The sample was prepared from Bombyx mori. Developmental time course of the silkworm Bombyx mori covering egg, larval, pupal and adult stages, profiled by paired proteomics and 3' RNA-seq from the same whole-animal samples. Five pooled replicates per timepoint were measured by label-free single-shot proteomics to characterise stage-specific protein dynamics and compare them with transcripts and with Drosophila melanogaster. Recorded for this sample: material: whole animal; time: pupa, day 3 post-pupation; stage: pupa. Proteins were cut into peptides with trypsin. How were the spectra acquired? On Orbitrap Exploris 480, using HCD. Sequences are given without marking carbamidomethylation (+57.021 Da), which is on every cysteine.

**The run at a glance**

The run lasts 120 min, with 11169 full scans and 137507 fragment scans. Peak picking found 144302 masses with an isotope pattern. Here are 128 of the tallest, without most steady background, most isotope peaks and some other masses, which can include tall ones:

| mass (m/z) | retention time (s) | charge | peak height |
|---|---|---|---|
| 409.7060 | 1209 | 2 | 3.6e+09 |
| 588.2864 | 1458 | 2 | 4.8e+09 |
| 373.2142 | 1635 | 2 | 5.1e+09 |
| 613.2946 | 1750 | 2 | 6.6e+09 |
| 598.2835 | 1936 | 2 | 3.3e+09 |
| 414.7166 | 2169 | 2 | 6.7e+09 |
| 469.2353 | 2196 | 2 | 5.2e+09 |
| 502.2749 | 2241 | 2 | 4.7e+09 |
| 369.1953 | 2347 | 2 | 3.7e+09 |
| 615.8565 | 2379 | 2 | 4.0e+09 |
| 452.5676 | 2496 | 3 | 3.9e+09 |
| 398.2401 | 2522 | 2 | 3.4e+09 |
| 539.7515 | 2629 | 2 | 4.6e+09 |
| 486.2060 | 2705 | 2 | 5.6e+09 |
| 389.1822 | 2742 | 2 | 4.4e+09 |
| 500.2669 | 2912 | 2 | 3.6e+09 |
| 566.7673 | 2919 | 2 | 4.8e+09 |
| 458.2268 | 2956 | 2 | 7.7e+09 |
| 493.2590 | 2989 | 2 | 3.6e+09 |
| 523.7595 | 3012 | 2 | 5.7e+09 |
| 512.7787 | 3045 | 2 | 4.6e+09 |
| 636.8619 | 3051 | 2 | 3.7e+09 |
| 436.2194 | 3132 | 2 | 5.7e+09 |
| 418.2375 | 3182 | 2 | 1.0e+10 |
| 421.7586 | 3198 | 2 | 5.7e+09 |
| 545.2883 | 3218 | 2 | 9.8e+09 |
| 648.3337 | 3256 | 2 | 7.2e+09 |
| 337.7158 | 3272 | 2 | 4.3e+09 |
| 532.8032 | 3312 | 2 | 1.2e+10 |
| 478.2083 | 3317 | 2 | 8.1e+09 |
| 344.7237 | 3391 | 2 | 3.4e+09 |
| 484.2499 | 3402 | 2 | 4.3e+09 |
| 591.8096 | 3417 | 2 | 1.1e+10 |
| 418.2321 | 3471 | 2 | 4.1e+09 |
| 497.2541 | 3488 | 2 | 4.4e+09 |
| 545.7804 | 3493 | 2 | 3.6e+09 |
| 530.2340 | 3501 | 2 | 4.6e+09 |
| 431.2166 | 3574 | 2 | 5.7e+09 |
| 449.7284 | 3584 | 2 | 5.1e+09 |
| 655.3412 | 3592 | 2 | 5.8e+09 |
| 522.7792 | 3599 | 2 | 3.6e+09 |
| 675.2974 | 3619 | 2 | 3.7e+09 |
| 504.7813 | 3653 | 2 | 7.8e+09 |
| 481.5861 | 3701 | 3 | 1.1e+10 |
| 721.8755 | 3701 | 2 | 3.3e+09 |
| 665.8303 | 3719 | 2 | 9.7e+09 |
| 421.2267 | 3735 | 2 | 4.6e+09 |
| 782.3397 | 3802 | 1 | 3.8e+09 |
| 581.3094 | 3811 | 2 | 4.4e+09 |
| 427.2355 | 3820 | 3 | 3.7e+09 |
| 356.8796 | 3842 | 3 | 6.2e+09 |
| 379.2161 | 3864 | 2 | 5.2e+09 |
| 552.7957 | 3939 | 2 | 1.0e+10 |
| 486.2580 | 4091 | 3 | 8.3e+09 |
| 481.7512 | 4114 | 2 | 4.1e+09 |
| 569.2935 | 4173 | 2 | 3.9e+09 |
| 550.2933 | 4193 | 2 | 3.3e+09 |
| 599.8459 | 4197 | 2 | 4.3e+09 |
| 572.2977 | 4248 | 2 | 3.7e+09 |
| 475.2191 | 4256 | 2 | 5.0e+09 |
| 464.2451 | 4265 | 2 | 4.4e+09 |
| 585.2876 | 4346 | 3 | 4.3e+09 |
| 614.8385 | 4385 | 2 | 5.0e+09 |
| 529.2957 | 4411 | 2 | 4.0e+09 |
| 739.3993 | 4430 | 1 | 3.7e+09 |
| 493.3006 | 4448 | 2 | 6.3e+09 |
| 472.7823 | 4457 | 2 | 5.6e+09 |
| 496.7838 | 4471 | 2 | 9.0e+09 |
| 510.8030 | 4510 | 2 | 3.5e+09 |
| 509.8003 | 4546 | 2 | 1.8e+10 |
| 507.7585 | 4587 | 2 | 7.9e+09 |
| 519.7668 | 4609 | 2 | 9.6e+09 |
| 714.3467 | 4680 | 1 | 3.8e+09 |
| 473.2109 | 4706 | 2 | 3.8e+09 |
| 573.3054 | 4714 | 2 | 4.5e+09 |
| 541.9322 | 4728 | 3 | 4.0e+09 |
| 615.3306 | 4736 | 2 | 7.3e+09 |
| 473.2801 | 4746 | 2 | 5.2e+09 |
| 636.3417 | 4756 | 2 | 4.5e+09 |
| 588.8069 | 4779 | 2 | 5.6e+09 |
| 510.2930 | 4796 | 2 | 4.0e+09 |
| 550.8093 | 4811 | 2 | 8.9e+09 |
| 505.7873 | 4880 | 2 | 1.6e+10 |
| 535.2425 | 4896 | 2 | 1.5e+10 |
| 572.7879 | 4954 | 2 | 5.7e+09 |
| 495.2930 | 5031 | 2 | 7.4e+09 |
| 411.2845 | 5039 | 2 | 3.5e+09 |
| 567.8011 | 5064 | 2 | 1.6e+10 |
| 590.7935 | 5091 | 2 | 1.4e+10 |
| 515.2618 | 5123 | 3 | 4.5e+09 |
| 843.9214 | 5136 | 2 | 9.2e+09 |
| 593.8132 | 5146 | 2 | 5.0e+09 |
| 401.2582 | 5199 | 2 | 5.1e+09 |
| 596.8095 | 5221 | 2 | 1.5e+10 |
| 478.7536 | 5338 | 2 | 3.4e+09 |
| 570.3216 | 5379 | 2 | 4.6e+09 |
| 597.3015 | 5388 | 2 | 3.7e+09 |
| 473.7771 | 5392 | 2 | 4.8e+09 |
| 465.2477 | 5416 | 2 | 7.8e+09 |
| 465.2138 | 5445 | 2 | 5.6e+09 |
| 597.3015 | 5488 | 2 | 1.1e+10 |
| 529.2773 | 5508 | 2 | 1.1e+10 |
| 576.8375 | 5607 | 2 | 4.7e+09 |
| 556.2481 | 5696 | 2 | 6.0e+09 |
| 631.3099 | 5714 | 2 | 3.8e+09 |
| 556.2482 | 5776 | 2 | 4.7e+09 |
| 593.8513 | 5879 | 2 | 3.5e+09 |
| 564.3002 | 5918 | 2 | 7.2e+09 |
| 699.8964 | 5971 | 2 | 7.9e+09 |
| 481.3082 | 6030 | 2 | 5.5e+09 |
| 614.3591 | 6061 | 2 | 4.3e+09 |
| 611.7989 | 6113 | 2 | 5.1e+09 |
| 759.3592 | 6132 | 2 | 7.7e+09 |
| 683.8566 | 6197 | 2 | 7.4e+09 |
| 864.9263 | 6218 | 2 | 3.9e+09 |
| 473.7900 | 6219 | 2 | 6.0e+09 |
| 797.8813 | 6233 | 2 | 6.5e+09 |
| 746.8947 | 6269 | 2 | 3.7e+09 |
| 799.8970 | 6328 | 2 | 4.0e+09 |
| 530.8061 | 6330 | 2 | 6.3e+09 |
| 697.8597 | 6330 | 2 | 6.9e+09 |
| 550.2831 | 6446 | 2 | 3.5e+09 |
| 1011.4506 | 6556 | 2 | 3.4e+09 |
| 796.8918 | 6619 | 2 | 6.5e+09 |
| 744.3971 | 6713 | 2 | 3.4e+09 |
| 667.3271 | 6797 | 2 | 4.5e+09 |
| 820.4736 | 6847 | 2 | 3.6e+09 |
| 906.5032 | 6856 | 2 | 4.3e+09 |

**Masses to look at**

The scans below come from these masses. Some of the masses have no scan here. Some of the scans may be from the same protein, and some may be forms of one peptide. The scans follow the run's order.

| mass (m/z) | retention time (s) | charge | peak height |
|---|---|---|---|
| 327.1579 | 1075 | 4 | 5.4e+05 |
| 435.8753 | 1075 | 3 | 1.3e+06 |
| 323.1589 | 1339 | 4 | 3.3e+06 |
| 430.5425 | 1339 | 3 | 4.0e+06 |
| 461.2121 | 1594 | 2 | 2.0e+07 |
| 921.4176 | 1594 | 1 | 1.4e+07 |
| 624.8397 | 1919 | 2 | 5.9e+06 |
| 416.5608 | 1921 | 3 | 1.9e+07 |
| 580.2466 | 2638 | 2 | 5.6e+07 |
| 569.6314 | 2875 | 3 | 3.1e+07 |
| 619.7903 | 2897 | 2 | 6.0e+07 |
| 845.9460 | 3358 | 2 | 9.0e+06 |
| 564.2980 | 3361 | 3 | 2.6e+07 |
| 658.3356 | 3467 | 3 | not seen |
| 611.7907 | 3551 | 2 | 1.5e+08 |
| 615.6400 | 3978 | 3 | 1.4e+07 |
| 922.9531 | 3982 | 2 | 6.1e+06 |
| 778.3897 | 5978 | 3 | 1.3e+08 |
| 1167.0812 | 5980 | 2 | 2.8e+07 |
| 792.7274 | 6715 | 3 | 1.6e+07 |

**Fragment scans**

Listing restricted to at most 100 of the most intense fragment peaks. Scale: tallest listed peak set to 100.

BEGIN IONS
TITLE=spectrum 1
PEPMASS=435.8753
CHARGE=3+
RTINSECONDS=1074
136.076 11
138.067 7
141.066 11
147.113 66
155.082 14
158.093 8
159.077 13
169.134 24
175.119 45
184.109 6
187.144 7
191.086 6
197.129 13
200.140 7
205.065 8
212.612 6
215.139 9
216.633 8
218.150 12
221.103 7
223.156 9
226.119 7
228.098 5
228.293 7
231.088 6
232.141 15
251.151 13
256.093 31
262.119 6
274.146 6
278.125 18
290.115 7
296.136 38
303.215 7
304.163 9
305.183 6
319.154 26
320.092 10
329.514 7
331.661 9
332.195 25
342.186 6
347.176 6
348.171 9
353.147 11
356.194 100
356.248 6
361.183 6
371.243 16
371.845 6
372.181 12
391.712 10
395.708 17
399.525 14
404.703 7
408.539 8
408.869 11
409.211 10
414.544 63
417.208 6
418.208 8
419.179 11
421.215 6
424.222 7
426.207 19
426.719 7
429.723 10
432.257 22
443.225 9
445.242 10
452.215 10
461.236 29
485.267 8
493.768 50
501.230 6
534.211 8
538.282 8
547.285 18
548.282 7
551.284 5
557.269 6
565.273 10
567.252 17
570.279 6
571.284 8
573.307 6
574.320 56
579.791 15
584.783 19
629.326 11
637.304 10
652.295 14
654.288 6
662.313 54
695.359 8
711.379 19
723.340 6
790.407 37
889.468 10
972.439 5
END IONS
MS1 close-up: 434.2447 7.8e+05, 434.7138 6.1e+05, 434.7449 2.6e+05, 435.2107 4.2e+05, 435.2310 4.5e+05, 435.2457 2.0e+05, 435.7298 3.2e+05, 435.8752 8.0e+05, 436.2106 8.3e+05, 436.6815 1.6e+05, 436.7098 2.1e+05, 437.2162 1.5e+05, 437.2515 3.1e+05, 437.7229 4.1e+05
Labelled peaks: 147.113 -> y1, 303.215 -> y2, 432.257 -> y3, 216.633 -> y3(2+), 547.285 -> y4, 274.146 -> y4(2+), 662.313 -> y5, 331.661 -> y5(2+), 790.407 -> y6, 395.708 -> y6(2+), 889.468 -> y7, 445.242 -> y7(2+), 493.768 -> y8(2+), 329.514 -> y8(3+), 551.284 -> y9(2+), 579.791 -> y10(2+), 205.065 -> b2, 320.092 -> b3, 571.284 -> y10-17(2+), 141.066 -> b2-64, 256.093 -> b3-64, 353.147 -> b4-64, 452.215 -> b5-64, 414.544 -> parent-64(3+)
Putative IDs:
1. M[+15.9949]GDPVKDDERK	99%

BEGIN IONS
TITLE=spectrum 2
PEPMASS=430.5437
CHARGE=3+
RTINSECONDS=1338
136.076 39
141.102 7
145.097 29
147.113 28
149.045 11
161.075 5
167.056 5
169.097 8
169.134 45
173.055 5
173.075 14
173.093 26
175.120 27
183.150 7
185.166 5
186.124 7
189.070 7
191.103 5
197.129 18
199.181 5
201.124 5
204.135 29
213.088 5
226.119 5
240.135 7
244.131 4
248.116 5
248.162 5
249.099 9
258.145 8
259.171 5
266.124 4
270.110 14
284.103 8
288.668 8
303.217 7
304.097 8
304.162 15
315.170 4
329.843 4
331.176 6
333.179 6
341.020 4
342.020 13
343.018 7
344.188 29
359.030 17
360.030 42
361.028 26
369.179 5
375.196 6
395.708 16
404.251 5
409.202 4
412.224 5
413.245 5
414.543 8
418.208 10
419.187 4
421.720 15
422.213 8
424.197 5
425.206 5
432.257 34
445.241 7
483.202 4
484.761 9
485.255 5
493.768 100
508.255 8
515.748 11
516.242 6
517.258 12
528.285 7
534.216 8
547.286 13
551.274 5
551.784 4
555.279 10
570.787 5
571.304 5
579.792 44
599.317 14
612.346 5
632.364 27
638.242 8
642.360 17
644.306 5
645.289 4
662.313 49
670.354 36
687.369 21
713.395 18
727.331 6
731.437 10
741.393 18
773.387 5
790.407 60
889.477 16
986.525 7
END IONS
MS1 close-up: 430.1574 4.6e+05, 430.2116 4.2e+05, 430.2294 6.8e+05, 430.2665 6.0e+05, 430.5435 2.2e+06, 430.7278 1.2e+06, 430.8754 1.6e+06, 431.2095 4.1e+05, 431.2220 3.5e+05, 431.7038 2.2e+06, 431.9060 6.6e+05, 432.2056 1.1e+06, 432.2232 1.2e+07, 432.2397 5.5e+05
Relative to scan 1, the neutral mass is about 15.99 Da lighter. Shared peaks include that scan's y4, y5, y6, y6(2+), y7, y7(2+), y8(2+) and y10(2+). Moved by the same mass: scan 1's b2 to 189.070, b3 to 304.097.
Labelled peaks: 147.113 -> y1, 303.217 -> y2, 432.257 -> y3, 547.286 -> y4, 662.313 -> y5, 790.407 -> y6, 395.708 -> y6(2+), 889.477 -> y7, 445.241 -> y7(2+), 986.525 -> y8, 493.768 -> y8(2+), 579.792 -> y10(2+), 189.070 -> b2, 304.097 -> b3, 644.306 -> y5-18, 645.289 -> y5-17, 773.387 -> y6-17, 484.761 -> y8-18(2+), 485.255 -> y8-17(2+), 570.787 -> y10-18(2+), 161.075 -> a2, 270.110 -> internal GDP, 369.179 -> internal GDPV, 555.279 -> internal PVKDD
Putative IDs:
1. MGDPVKDDERK	99%

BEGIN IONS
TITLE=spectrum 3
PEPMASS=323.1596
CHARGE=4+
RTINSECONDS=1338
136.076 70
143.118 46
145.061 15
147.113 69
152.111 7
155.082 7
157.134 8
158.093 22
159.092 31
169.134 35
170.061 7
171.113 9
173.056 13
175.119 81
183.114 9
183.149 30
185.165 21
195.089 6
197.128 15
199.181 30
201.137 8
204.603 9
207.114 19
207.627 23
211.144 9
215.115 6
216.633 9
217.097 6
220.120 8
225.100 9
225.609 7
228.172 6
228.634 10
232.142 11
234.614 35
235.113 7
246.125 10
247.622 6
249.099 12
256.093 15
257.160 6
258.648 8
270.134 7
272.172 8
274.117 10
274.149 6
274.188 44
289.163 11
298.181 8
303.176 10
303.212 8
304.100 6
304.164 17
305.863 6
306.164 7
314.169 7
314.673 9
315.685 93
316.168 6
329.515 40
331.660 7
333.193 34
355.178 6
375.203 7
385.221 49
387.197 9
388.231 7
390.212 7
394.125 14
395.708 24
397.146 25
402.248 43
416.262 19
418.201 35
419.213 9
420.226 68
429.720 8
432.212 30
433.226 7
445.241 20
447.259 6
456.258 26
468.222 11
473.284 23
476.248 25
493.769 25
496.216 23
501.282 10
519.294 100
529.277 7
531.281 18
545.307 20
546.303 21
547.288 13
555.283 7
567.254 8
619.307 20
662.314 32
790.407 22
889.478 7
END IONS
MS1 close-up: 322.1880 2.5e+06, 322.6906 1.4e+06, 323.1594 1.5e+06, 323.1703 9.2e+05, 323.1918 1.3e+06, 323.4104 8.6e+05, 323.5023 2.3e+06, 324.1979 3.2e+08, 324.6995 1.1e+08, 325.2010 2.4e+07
Same neutral mass as scan 2, at another charge and at about the same time. Recurring here: scan 2's y2, y4, y5, y6, y6(2+), y7, y7(2+) and y8(2+).
Labelled peaks: 147.113 -> y1, 303.212 -> y2, 152.111 -> y2(2+), 216.633 -> y3(2+), 547.288 -> y4, 274.149 -> y4(2+), 662.314 -> y5, 331.660 -> y5(2+), 790.407 -> y6, 395.708 -> y6(2+), 889.478 -> y7, 445.241 -> y7(2+), 493.769 -> y8(2+), 329.515 -> y8(3+), 304.100 -> b3, 207.627 -> y3-18(2+), 529.277 -> y4-18, 387.197 -> y6-17(2+)
Putative IDs:
1. MGDPVKDDERK	99%

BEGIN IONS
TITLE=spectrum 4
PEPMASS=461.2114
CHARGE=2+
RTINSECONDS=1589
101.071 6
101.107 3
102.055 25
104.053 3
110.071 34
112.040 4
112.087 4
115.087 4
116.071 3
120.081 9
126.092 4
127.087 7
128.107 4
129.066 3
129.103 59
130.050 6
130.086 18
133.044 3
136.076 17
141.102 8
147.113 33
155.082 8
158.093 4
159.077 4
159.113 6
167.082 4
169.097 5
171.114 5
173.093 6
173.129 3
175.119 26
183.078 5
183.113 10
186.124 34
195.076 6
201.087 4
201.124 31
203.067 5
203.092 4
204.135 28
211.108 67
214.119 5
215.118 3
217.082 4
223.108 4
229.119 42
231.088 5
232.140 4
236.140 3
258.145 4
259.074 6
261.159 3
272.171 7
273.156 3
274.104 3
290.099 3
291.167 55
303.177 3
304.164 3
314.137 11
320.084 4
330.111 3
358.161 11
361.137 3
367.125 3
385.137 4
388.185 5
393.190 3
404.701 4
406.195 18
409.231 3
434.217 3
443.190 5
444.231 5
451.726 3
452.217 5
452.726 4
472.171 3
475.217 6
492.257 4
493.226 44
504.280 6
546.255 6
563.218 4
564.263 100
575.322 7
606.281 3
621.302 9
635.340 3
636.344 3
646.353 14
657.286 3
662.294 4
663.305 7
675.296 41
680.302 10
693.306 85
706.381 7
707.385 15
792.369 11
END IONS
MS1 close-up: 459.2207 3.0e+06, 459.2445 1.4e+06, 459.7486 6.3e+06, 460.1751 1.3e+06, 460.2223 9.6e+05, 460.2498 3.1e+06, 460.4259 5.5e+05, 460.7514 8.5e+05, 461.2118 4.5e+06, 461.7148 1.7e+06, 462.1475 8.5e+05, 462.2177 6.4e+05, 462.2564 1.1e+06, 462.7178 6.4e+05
Labelled peaks: 147.113 -> y1, 204.135 -> y2, 291.167 -> y3, 406.195 -> y4, 493.226 -> y5, 564.263 -> y6, 693.306 -> y7, 792.369 -> y8, 130.050 -> b1, 229.119 -> b2, 358.161 -> b3, 129.103 -> y1-18, 130.086 -> y1-17, 186.124 -> y2-18, 273.156 -> y3-18, 388.185 -> y4-18, 475.217 -> y5-18, 546.255 -> y6-18, 675.296 -> y7-18, 211.108 -> b2-18, 102.055 -> a1, 201.124 -> a2, 159.077 -> internal AS, 173.093 -> internal EA-28, 183.078 -> internal EA-18, 201.087 -> internal EA, 203.067 -> internal SD, 274.104 -> internal ASD, 290.099 -> internal SDS, 361.137 -> internal ASDS, 101.107 -> immonium K
Putative IDs:
1. [+42.0106]-SVEASDSGK	99%

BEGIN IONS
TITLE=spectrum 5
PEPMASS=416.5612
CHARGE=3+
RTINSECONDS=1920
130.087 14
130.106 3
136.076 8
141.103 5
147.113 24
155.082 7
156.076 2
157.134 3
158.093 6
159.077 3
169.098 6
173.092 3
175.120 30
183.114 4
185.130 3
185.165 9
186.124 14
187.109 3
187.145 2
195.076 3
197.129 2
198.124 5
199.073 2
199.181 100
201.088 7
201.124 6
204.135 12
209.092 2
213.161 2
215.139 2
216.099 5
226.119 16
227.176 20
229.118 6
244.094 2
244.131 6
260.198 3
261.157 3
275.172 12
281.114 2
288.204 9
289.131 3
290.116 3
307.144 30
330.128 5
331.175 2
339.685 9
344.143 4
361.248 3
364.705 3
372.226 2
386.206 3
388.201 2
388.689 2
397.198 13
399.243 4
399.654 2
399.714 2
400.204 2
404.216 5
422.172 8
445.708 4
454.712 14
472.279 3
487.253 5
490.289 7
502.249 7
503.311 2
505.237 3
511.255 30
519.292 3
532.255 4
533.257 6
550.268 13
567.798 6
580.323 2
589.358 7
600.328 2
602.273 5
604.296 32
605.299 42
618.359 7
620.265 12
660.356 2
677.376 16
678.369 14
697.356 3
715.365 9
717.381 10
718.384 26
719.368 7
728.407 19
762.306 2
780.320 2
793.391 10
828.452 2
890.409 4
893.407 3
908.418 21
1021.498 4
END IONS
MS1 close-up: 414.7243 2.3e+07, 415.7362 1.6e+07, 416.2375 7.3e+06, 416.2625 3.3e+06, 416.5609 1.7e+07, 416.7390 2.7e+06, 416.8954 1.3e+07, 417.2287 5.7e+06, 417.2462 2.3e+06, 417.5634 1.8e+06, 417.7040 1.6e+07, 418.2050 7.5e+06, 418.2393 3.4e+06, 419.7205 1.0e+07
Labelled peaks: 147.113 -> y1, 307.144 -> y2, 422.172 -> y3, 550.268 -> y4, 678.369 -> y5, 339.685 -> y5(2+), 793.391 -> y6, 397.198 -> y6(2+), 908.418 -> y7, 454.712 -> y7(2+), 1021.498 -> y8, 511.255 -> y8(2+), 567.798 -> y9(2+), 227.176 -> b2, 130.087 -> y1-17, 289.131 -> y2-18, 290.116 -> y2-17, 532.255 -> y4-18, 660.356 -> y5-18, 331.175 -> y5-17(2+), 388.689 -> y6-17(2+), 890.409 -> y7-18, 445.708 -> y7-18(2+), 502.249 -> y8-18(2+), 199.181 -> a2, 201.124 -> internal LD-28, 229.118 -> internal LD, 244.131 -> internal DK, 372.226 -> internal DKK, 487.253 -> internal DDKK
Putative IDs:
1. LILDDKKDCK	99%
Likely interfering peptide: ILAEEAGK, charge 2, m/z 415.74; its peaks: 204.135 -> y2, 275.172 -> y3, 404.216 -> y4, 533.257 -> y5, 604.296 -> y6, 717.381 -> y7

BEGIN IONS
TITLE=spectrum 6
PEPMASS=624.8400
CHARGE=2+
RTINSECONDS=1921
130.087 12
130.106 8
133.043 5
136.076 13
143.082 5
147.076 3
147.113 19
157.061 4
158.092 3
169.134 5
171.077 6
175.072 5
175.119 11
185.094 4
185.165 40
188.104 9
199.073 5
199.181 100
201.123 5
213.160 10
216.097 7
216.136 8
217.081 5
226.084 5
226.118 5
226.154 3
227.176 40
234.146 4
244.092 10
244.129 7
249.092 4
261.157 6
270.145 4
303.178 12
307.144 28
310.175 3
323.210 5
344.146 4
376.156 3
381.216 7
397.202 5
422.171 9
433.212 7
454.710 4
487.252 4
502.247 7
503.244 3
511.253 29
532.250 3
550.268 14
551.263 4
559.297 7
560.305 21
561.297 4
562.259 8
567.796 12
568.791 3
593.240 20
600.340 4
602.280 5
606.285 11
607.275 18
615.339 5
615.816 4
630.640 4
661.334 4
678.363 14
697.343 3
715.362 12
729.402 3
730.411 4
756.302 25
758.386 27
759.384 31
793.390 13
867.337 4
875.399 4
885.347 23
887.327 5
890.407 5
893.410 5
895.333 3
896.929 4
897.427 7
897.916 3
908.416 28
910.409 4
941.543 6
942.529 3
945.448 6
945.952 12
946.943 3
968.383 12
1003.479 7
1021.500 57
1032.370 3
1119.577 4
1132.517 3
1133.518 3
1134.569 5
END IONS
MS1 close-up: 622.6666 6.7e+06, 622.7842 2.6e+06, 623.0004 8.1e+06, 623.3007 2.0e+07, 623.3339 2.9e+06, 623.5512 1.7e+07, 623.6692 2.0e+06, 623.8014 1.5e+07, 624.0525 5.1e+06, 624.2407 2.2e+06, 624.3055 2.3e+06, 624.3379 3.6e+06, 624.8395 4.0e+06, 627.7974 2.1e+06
Labelled peaks: 147.113 -> y1, 307.144 -> y2, 422.171 -> y3, 550.268 -> y4, 678.363 -> y5, 793.390 -> y6, 397.202 -> y6(2+), 908.416 -> y7, 454.710 -> y7(2+), 1021.500 -> y8, 511.253 -> y8(2+), 567.796 -> y9(2+), 227.176 -> b2, 130.087 -> y1-17, 532.250 -> y4-18, 661.334 -> y5-17, 890.407 -> y7-18, 502.247 -> y8-18(2+), 199.181 -> a2, 615.339 -> parent-18(2+), 216.136 -> internal DK-28, 244.129 -> internal DK, 344.146 -> internal LDD, 487.252 -> internal DDKK, 133.043 -> immonium C(cam)
Putative IDs:
1. LILDDKKDCK as its M+1 isotope	99%

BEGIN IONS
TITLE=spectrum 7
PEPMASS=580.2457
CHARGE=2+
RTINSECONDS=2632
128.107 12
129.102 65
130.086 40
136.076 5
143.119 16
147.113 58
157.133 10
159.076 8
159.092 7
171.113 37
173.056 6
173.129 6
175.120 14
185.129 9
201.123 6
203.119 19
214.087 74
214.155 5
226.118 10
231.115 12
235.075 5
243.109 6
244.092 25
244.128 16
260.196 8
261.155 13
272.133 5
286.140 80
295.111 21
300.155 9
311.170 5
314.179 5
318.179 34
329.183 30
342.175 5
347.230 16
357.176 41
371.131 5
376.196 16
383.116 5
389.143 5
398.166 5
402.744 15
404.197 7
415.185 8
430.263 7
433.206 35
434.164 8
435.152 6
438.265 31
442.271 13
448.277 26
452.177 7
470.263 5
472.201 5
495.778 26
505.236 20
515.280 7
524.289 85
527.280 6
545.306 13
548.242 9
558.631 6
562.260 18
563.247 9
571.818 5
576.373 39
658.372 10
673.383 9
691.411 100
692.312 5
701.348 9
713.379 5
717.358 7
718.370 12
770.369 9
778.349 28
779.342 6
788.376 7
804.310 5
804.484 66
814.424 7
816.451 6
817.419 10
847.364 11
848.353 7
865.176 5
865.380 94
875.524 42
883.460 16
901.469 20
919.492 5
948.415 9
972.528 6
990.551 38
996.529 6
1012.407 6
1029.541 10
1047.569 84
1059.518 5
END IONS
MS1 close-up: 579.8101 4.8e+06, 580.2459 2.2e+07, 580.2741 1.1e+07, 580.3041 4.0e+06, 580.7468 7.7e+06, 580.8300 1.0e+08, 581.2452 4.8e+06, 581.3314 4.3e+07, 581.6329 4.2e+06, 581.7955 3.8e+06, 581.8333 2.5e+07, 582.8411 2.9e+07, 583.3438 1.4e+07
Labelled peaks: 175.120 -> y1, 376.196 -> y3, 505.236 -> y4, 778.349 -> y6, 865.380 -> y7, 1012.407 -> y8, 295.111 -> b2, 272.133 -> y2-17, 847.364 -> y7-18, 848.353 -> y7-17, 948.415 -> y8-64, 231.115 -> b2-64, 159.092 -> immonium W
Putative IDs:
1. FM[+15.9949]SSWESNR	90%
Likely interfering peptide: LGDAIDKTSLK, charge 2, m/z 580.83; its peaks: 147.113 -> y1, 171.113 -> b2, 260.196 -> y2, 286.140 -> b3, 347.230 -> y3, 357.176 -> b4, 448.277 -> y4, 470.263 -> b5, 576.373 -> y5, 713.379 -> b7, 804.484 -> y7, 875.524 -> y8, 901.469 -> b9, 990.551 -> y9, 1047.569 -> y10

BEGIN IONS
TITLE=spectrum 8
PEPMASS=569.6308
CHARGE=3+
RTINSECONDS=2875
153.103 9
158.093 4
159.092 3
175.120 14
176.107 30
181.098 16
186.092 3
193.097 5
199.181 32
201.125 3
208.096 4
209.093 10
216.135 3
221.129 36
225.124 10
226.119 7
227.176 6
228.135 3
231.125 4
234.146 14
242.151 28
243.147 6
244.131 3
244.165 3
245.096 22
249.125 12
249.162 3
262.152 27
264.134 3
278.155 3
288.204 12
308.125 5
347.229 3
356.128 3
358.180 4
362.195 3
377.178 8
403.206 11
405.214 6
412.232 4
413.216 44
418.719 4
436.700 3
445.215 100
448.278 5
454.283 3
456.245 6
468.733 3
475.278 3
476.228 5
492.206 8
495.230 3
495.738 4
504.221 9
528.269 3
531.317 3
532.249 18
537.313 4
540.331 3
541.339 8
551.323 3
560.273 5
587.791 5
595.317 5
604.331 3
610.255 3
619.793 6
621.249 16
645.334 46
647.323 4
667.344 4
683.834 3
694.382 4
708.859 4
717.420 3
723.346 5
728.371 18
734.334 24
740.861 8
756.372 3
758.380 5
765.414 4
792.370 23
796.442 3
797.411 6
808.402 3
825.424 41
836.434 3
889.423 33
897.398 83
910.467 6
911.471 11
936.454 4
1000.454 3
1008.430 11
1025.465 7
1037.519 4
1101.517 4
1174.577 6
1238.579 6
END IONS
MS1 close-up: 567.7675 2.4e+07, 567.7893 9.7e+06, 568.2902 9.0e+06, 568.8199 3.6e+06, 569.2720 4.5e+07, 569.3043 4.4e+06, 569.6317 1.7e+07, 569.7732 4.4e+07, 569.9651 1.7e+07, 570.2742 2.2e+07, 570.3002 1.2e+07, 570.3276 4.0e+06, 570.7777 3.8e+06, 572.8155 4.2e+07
Labelled peaks: 234.146 -> y2, 347.229 -> y3, 448.278 -> y4, 595.317 -> y5, 758.380 -> y6, 1101.517 -> y9, 1238.579 -> y10, 619.793 -> y10(2+), 683.834 -> y11(2+), 740.861 -> y12(2+), 797.411 -> y13(2+), 227.176 -> b2, 836.434 -> b7, 418.719 -> b7(2+), 216.135 -> y2-18, 531.317 -> y5-64, 694.382 -> y6-64, 1037.519 -> y9-64, 1174.577 -> y10-64, 587.791 -> y10-64(2+), 708.859 -> y12-64(2+), 728.371 -> b12-18(2+), 199.181 -> a2
Putative IDs:
1. IINKHDDLYM[+15.9949]TLSK	90%
Likely interfering peptide: IQYLEDDSR, charge 2, m/z 569.77; its peaks: 175.120 -> y1, 242.151 -> b2, 262.152 -> y2, 377.178 -> y3, 405.214 -> b3, 492.206 -> y4, 621.249 -> y5, 734.334 -> y6, 897.398 -> y7, 1025.465 -> y8

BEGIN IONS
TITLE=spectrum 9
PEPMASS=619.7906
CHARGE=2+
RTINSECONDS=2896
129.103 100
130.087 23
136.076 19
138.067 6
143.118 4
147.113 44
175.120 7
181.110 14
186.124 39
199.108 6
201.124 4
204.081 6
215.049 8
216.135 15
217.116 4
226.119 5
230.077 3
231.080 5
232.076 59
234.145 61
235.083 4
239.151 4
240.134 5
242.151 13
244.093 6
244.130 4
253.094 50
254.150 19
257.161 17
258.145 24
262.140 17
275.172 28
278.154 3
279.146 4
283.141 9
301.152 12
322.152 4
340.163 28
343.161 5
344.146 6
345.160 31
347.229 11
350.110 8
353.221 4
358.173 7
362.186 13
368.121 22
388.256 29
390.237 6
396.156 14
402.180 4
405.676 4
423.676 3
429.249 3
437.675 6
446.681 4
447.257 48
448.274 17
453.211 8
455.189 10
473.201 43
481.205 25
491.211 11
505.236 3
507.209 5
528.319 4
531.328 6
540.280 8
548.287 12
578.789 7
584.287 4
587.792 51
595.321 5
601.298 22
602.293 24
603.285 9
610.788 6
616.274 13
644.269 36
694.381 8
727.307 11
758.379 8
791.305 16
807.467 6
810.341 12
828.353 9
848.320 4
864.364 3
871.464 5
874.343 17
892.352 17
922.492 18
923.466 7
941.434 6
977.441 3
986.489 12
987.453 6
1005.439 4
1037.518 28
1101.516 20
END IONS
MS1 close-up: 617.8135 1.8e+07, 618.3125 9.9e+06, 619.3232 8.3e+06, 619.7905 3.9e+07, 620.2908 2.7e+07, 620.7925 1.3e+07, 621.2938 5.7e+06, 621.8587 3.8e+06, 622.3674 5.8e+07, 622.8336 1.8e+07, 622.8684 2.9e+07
Against scan 8, the neutral mass is about 468.30 Da lighter. Recurring here: scan 8's y2, y3, y4, y6 and y9. Moved by the same mass: that scan's b7 to 368.121 (b3 here).
Labelled peaks: 147.113 -> y1, 234.145 -> y2, 347.229 -> y3, 448.274 -> y4, 758.379 -> y6, 871.464 -> y7, 986.489 -> y8, 1101.516 -> y9, 253.094 -> b2, 368.121 -> b3, 481.205 -> b4, 644.269 -> b5, 791.305 -> b6, 396.156 -> b6(2+), 892.352 -> b7, 446.681 -> b7(2+), 1005.439 -> b8, 129.103 -> y1-18, 130.087 -> y1-17, 216.135 -> y2-18, 217.116 -> y2-17, 694.381 -> y6-64, 807.467 -> y7-64, 922.492 -> y8-64, 1037.518 -> y9-64, 235.083 -> b2-18, 350.110 -> b3-18, 727.307 -> b6-64, 828.353 -> b7-64, 874.343 -> b7-18, 437.675 -> b7-18(2+), 941.434 -> b8-64, 453.211 -> a4, 616.274 -> a5, 977.441 -> a8, 587.792 -> parent-64(2+), 610.788 -> parent-18(2+), 344.146 -> internal DDL, 507.209 -> internal DDLY, 136.076 -> immonium Y
Putative IDs:
1. HDDLYM[+15.9949]TLSK	99%

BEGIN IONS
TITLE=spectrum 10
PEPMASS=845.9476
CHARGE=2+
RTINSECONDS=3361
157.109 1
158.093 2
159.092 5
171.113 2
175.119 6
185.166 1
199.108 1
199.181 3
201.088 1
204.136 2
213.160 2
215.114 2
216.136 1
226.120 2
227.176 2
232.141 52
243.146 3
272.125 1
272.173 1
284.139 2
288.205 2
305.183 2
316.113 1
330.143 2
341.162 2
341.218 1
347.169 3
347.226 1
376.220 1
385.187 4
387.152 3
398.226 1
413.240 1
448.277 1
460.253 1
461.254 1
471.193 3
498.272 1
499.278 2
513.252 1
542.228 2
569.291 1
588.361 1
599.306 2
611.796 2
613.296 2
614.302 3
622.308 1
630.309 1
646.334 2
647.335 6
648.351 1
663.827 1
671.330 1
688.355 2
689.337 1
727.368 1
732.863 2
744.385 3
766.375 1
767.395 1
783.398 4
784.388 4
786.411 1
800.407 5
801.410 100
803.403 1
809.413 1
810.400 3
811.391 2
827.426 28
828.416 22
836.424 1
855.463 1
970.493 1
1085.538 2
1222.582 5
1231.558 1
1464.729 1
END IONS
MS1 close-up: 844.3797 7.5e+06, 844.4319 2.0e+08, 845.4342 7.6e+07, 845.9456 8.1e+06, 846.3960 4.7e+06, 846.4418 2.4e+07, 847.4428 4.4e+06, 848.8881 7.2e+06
Compared with scan 8, the neutral mass is about 15.99 Da lighter. Recurring here: scan 8's b2, b7, y3 and y4. Shifted by that mass, divided by the ion's charge: that scan's y9 to 1085.538, y10 to 1222.582, y10(2+) to 611.796, y12(2+) to 732.863.
Labelled peaks: 347.226 -> y3, 448.277 -> y4, 855.463 -> y7, 970.493 -> y8, 1085.538 -> y9, 1222.582 -> y10, 611.796 -> y10(2+), 1464.729 -> y12, 732.863 -> y12(2+), 227.176 -> b2, 341.218 -> b3, 836.424 -> b7, 622.308 -> b10(2+), 216.136 -> y2-18, 588.361 -> b5-18, 613.296 -> b10-18(2+), 663.827 -> b11-18(2+), 199.181 -> a2
Putative IDs:
1. IINKHDDLYMTLSK	90%

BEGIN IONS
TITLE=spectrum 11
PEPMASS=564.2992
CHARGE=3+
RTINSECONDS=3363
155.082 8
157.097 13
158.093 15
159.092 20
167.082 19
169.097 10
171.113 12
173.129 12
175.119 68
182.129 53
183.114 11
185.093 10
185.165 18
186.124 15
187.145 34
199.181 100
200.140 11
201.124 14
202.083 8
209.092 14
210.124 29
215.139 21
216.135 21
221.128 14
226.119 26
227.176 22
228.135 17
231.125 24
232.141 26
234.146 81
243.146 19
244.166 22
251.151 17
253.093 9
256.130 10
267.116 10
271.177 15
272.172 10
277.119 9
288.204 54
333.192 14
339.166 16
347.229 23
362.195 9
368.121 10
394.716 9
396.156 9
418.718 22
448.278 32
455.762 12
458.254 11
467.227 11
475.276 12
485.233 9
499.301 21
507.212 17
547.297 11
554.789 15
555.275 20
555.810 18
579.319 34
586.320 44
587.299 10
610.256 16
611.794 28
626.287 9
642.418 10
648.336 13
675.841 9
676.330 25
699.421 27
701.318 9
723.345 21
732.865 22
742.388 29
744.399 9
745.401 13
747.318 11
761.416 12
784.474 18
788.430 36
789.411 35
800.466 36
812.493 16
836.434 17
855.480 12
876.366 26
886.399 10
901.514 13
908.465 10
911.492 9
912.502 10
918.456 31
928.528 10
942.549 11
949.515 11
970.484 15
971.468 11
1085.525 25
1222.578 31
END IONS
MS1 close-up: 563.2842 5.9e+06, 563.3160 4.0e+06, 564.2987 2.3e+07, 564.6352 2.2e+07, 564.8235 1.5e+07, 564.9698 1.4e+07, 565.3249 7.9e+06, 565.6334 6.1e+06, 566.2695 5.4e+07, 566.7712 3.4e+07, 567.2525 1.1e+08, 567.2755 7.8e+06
The same neutral mass as scan 10, at another charge and at about the same time. The peaks in common include scan 10's b2, b7, y3, y4, y9, y10, y10(2+) and y12(2+).
Labelled peaks: 234.146 -> y2, 347.229 -> y3, 448.278 -> y4, 579.319 -> y5, 742.388 -> y6, 1085.525 -> y9, 1222.578 -> y10, 611.794 -> y10(2+), 675.841 -> y11(2+), 732.865 -> y12(2+), 789.411 -> y13(2+), 227.176 -> b2, 836.434 -> b7, 418.718 -> b7(2+), 949.515 -> b8, 216.135 -> y2-18, 199.181 -> a2, 368.121 -> internal HDD, 507.212 -> internal DDLY
Putative IDs:
1. IINKHDDLYMTLSK	99%

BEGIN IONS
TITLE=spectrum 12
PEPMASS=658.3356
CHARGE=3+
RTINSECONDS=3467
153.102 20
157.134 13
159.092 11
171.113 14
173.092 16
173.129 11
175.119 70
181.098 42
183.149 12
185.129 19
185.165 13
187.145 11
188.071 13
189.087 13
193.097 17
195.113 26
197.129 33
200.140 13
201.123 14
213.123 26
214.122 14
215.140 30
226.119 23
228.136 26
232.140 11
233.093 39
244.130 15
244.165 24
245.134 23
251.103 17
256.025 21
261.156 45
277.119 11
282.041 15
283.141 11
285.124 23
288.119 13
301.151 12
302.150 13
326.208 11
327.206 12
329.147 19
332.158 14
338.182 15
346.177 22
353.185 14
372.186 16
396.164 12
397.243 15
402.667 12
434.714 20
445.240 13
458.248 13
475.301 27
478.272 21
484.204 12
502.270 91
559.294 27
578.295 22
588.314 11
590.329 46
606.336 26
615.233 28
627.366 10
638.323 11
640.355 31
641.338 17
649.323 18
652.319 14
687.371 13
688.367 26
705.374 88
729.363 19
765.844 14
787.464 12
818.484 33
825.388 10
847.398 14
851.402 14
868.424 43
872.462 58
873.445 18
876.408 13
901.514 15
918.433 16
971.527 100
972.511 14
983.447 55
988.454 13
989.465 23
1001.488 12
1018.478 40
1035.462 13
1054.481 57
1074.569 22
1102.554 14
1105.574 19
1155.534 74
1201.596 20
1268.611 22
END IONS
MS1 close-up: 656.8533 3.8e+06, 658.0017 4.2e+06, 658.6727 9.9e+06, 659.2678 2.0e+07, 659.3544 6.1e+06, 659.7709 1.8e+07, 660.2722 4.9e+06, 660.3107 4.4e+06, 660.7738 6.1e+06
Labelled peaks: 175.119 -> y1, 475.301 -> y4, 590.329 -> y5, 353.185 -> y6(2+), 868.424 -> y7, 434.714 -> y7(2+), 983.447 -> y8, 1054.481 -> y9, 1155.534 -> y10, 1268.611 -> y11, 606.336 -> b5, 818.484 -> b7, 1105.574 -> b10, 851.402 -> y7-17, 502.270 -> b4-17, 588.314 -> b5-18, 687.371 -> b6-18, 688.367 -> b6-17, 901.514 -> b8-18, 283.141 -> internal NSV-18, 288.119 -> internal TAD, 301.151 -> internal NSV
Putative IDs:
1. KLYNSVITADYDDATKR	99%

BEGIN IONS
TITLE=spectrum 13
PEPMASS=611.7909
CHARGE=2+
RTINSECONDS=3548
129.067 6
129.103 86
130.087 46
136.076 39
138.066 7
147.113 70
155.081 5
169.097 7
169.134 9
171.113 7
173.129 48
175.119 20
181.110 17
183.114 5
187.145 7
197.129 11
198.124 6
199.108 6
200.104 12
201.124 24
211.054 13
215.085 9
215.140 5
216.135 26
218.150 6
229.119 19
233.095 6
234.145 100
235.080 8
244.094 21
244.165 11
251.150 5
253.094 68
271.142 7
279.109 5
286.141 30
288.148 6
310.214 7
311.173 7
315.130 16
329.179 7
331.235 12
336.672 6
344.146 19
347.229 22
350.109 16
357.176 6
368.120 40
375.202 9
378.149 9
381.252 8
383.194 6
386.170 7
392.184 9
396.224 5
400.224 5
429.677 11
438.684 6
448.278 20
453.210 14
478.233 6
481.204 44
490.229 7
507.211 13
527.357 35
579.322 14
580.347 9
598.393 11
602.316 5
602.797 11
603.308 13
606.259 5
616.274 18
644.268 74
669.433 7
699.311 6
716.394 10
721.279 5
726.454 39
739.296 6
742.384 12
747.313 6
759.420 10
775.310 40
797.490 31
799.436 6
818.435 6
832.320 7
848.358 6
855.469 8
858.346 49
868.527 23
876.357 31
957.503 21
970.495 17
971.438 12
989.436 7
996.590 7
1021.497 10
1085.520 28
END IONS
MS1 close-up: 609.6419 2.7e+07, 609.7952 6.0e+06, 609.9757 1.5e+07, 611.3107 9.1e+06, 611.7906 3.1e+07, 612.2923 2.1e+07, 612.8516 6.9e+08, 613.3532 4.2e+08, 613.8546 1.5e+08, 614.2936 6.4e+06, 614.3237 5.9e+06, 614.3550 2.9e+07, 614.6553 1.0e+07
Relative to scan 9, this peptide measures about 16.00 Da lighter. Recurring here: scan 9's b2, b3, b4, b5, y1, y2, y3 and y4. Shifted by that mass, divided by the ion's charge: that scan's b6 to 775.310, b7 to 876.357, b7(2+) to 438.684, b8 to 989.436, y6 to 742.384.
Labelled peaks: 147.113 -> y1, 234.145 -> y2, 347.229 -> y3, 448.278 -> y4, 579.322 -> y5, 742.384 -> y6, 855.469 -> y7, 970.495 -> y8, 1085.520 -> y9, 253.094 -> b2, 368.120 -> b3, 481.204 -> b4, 644.268 -> b5, 775.310 -> b6, 876.357 -> b7, 438.684 -> b7(2+), 989.436 -> b8, 129.103 -> y1-18, 130.087 -> y1-17, 216.135 -> y2-18, 235.080 -> b2-18, 350.109 -> b3-18, 858.346 -> b7-18, 429.677 -> b7-18(2+), 971.438 -> b8-18, 453.210 -> a4, 616.274 -> a5, 747.313 -> a6, 848.358 -> a7, 173.129 -> internal LS-28, 183.114 -> internal LS-18, 187.145 -> internal TL-28, 197.129 -> internal TL-18, 201.124 -> internal LS, 215.085 -> internal MT-18, 215.140 -> internal TL, 229.119 -> internal DL, 233.095 -> internal MT, 344.146 -> internal DDL, 392.184 -> internal DLY, 507.211 -> internal DDLY, 136.076 -> immonium Y
Putative IDs:
1. HDDLYMTLSK	99%

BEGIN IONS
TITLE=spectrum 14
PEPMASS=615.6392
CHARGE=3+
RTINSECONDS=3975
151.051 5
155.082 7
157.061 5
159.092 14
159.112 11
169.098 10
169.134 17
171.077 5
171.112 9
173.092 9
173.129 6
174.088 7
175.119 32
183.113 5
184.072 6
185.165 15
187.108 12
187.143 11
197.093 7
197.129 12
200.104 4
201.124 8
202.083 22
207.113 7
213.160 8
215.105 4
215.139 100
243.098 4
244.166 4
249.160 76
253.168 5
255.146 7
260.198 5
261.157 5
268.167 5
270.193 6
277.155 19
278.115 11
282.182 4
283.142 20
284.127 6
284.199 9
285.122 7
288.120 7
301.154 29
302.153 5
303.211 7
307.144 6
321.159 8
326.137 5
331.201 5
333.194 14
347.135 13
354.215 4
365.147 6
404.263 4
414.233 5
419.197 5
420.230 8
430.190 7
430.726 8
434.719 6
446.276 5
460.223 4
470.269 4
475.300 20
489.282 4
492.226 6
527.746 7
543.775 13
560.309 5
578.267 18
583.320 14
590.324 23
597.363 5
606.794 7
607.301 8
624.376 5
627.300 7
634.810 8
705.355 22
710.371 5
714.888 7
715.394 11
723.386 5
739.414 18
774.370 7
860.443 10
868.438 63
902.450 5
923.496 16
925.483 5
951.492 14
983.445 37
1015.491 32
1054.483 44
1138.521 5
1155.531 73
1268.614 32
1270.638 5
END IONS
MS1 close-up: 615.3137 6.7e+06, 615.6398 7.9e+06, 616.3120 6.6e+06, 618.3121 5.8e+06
Compared with scan 12, this peptide measures about 128.09 Da lighter. Shared peaks include scan 12's y1, y4, y5, y8, y9, y10 and y11.
Labelled peaks: 175.119 -> y1, 303.211 -> y2, 404.263 -> y3, 475.300 -> y4, 590.324 -> y5, 705.355 -> y6, 983.445 -> y8, 492.226 -> y8(2+), 1054.483 -> y9, 527.746 -> y9(2+), 1155.531 -> y10, 578.267 -> y10(2+), 1268.614 -> y11, 634.810 -> y11(2+), 277.155 -> b2, 460.223 -> b4-18, 249.160 -> a2, 288.120 -> internal TAD, 347.135 -> internal YNS-18, 365.147 -> internal YNS, 414.233 -> internal NSVI
Putative IDs:
1. LYNSVITADYDDATKR	99%

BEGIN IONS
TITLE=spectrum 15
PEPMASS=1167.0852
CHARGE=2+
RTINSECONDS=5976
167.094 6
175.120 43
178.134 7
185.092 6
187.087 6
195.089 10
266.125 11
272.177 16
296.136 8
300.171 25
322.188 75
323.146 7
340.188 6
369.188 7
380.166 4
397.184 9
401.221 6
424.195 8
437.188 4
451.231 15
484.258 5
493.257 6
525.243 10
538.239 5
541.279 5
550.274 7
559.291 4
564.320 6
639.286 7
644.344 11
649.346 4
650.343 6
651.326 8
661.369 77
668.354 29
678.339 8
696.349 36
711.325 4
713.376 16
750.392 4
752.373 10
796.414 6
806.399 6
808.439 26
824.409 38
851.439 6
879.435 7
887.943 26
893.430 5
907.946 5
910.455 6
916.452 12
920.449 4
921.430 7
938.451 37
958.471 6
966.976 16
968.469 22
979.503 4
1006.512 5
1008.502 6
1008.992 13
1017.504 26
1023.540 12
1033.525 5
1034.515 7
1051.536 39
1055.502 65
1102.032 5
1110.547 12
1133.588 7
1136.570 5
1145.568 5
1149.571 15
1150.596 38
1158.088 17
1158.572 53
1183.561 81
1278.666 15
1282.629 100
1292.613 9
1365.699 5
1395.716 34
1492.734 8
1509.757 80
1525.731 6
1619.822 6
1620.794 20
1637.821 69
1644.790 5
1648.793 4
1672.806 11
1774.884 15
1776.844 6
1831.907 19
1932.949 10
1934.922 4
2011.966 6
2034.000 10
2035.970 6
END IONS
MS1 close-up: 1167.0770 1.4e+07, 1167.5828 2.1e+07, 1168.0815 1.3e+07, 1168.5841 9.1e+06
Labelled peaks: 175.120 -> y1, 322.188 -> y2, 451.231 -> y3, 564.320 -> y4, 661.369 -> y5, 808.439 -> y6, 968.469 -> y7, 1055.502 -> y8, 1183.561 -> y9, 1282.629 -> y10, 1395.716 -> y11, 1509.757 -> y12, 1637.821 -> y13, 1774.884 -> y14, 887.943 -> y14(2+), 1831.907 -> y15, 916.452 -> y15(2+), 1932.949 -> y16, 966.976 -> y16(2+), 2034.000 -> y17, 1017.504 -> y17(2+), 1110.547 -> y18(2+), 300.171 -> b2, 401.221 -> b3, 559.291 -> b5, 696.349 -> b6, 824.409 -> b7, 938.451 -> b8, 1051.536 -> b9, 1150.596 -> b10, 1278.666 -> b11, 1365.699 -> b12, 1525.731 -> b13, 1672.806 -> b14, 2011.966 -> b17, 644.344 -> y5-17, 1492.734 -> y12-17, 1620.794 -> y13-17, 879.435 -> y14-17(2+), 907.946 -> y15-17(2+), 958.471 -> y16-17(2+), 1008.502 -> y17-18(2+), 1008.992 -> y17-17(2+), 1102.032 -> y18-17(2+), 484.258 -> b4-18, 541.279 -> b5-18, 678.339 -> b6-18, 806.399 -> b7-18, 920.449 -> b8-18, 921.430 -> b8-17, 1033.525 -> b9-18, 1034.515 -> b9-17, 1133.588 -> b10-17, 272.177 -> a2, 668.354 -> a6, 796.414 -> a7, 910.455 -> a8, 1023.540 -> a9, 1158.088 -> parent-18(2+), 1158.572 -> parent-17(2+), 167.094 -> internal GH-28, 195.089 -> internal GH, 266.125 -> internal HQ, 296.136 -> internal TGH, 323.146 -> internal GHQ, 340.188 -> internal PLE, 380.166 -> internal HQN, 397.184 -> internal TTGH, 424.195 -> internal TGHQ, 437.188 -> internal GHQN, 493.257 -> internal HQNI
Putative IDs:
1. LWTTGHQNIVQSCFPLEFR	99%

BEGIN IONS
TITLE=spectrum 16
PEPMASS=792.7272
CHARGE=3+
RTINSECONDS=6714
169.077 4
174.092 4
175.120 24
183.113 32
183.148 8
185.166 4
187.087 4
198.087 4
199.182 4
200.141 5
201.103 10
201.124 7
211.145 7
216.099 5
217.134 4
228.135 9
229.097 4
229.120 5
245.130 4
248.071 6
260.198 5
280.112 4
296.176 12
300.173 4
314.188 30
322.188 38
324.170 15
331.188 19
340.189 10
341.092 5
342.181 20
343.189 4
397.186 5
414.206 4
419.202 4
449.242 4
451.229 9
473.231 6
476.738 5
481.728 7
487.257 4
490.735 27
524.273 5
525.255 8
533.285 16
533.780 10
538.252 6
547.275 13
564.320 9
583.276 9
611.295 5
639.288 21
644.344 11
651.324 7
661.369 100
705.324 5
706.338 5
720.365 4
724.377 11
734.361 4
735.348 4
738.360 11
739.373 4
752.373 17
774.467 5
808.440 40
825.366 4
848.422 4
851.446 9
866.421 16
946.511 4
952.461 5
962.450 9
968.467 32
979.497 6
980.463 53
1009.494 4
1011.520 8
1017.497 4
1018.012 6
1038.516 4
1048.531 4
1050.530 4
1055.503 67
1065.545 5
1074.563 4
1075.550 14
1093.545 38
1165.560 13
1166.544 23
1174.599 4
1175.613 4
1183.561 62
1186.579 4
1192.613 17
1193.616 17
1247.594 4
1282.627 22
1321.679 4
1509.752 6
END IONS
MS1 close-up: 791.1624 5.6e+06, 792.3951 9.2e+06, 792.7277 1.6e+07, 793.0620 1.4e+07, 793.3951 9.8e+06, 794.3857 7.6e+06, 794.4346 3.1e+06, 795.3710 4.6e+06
Relative to scan 15, this peptide measures about 43.00 Da heavier. Recurring here: that scan's y5, y6, y7, y8, y9, y10, y12 and y17(2+). Moved by the same mass: scan 15's b10 to 1193.616, b11 to 1321.679.
Labelled peaks: 175.120 -> y1, 322.188 -> y2, 451.229 -> y3, 564.320 -> y4, 661.369 -> y5, 331.188 -> y5(2+), 808.440 -> y6, 968.467 -> y7, 1055.503 -> y8, 1183.561 -> y9, 1282.627 -> y10, 1509.752 -> y12, 1017.497 -> y17(2+), 1193.616 -> b10, 1321.679 -> b11, 644.344 -> y5-17, 1165.560 -> y9-18, 1166.544 -> y9-17, 583.276 -> y9-18(2+), 1175.613 -> b10-18, 183.148 -> internal PL-28, 198.087 -> internal QS-18, 200.141 -> internal NI-28, 211.145 -> internal PL, 216.099 -> internal QS, 217.134 -> internal FP-28, 228.135 -> internal NI, 245.130 -> internal FP, 248.071 -> internal SC, 340.189 -> internal PLE, 397.186 -> internal TTGH, 487.257 -> internal FPLE
Putative IDs:
1. [+43.0058]-LWTTGHQNIVQSCFPLEFR	80%
2. another sequence or form	20%

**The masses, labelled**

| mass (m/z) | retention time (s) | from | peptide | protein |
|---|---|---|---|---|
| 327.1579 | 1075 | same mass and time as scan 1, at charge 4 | M[+15.9949]GDPVKDDERK | 30K protein 15 (H9B448) |
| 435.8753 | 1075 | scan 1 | M[+15.9949]GDPVKDDERK | 30K protein 15 (H9B448) |
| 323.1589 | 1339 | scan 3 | MGDPVKDDERK | 30K protein 15 (H9B448) |
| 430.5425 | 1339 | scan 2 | MGDPVKDDERK | 30K protein 15 (H9B448) |
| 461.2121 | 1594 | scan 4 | [+42.0106]-SVEASDSGK | 30K protein 15 (H9B448) |
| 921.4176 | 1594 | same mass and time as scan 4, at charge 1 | [+42.0106]-SVEASDSGK | 30K protein 15 (H9B448) |
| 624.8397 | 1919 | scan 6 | LILDDKKDCK as its M+1 isotope | 30K protein 15 (H9B448) |
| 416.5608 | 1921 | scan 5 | LILDDKKDCK | 30K protein 15 (H9B448) |
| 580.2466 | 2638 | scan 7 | FM[+15.9949]SSWESNR | 30K protein 15 (H9B448) |
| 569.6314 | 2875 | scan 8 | IINKHDDLYM[+15.9949]TLSK | 30K protein 15 (H9B448) |
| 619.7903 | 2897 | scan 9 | HDDLYM[+15.9949]TLSK | 30K protein 15 (H9B448) |
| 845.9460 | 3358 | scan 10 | IINKHDDLYMTLSK | 30K protein 15 (H9B448) |
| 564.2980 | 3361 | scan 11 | IINKHDDLYMTLSK | 30K protein 15 (H9B448) |
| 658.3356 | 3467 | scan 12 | KLYNSVITADYDDATKR | 30K protein 15 (H9B448) |
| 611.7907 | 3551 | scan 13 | HDDLYMTLSK | 30K protein 15 (H9B448) |
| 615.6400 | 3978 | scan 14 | LYNSVITADYDDATKR | 30K protein 15 (H9B448) |
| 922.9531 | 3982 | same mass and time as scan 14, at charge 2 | LYNSVITADYDDATKR | 30K protein 15 (H9B448) |
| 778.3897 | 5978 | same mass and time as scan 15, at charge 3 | LWTTGHQNIVQSCFPLEFR | 30K protein 15 (H9B448) |
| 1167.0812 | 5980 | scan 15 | LWTTGHQNIVQSCFPLEFR | 30K protein 15 (H9B448) |
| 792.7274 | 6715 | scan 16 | [+43.0058]-LWTTGHQNIVQSCFPLEFR (uncertain) | 30K protein 15 (H9B448), if the peptide is right |

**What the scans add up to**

- Scans 1, 2, 3, 4, 5, 6, 7, 8, 9, 10, 11, 12, 13, 14 and 15: 9 peptides of 30K protein 15 (101746088, H9B448). These scans cover residues 20-28, 32-48, 84-126, 149-157 and 173-183 of its 256 residues. Scan 16 may belong here too.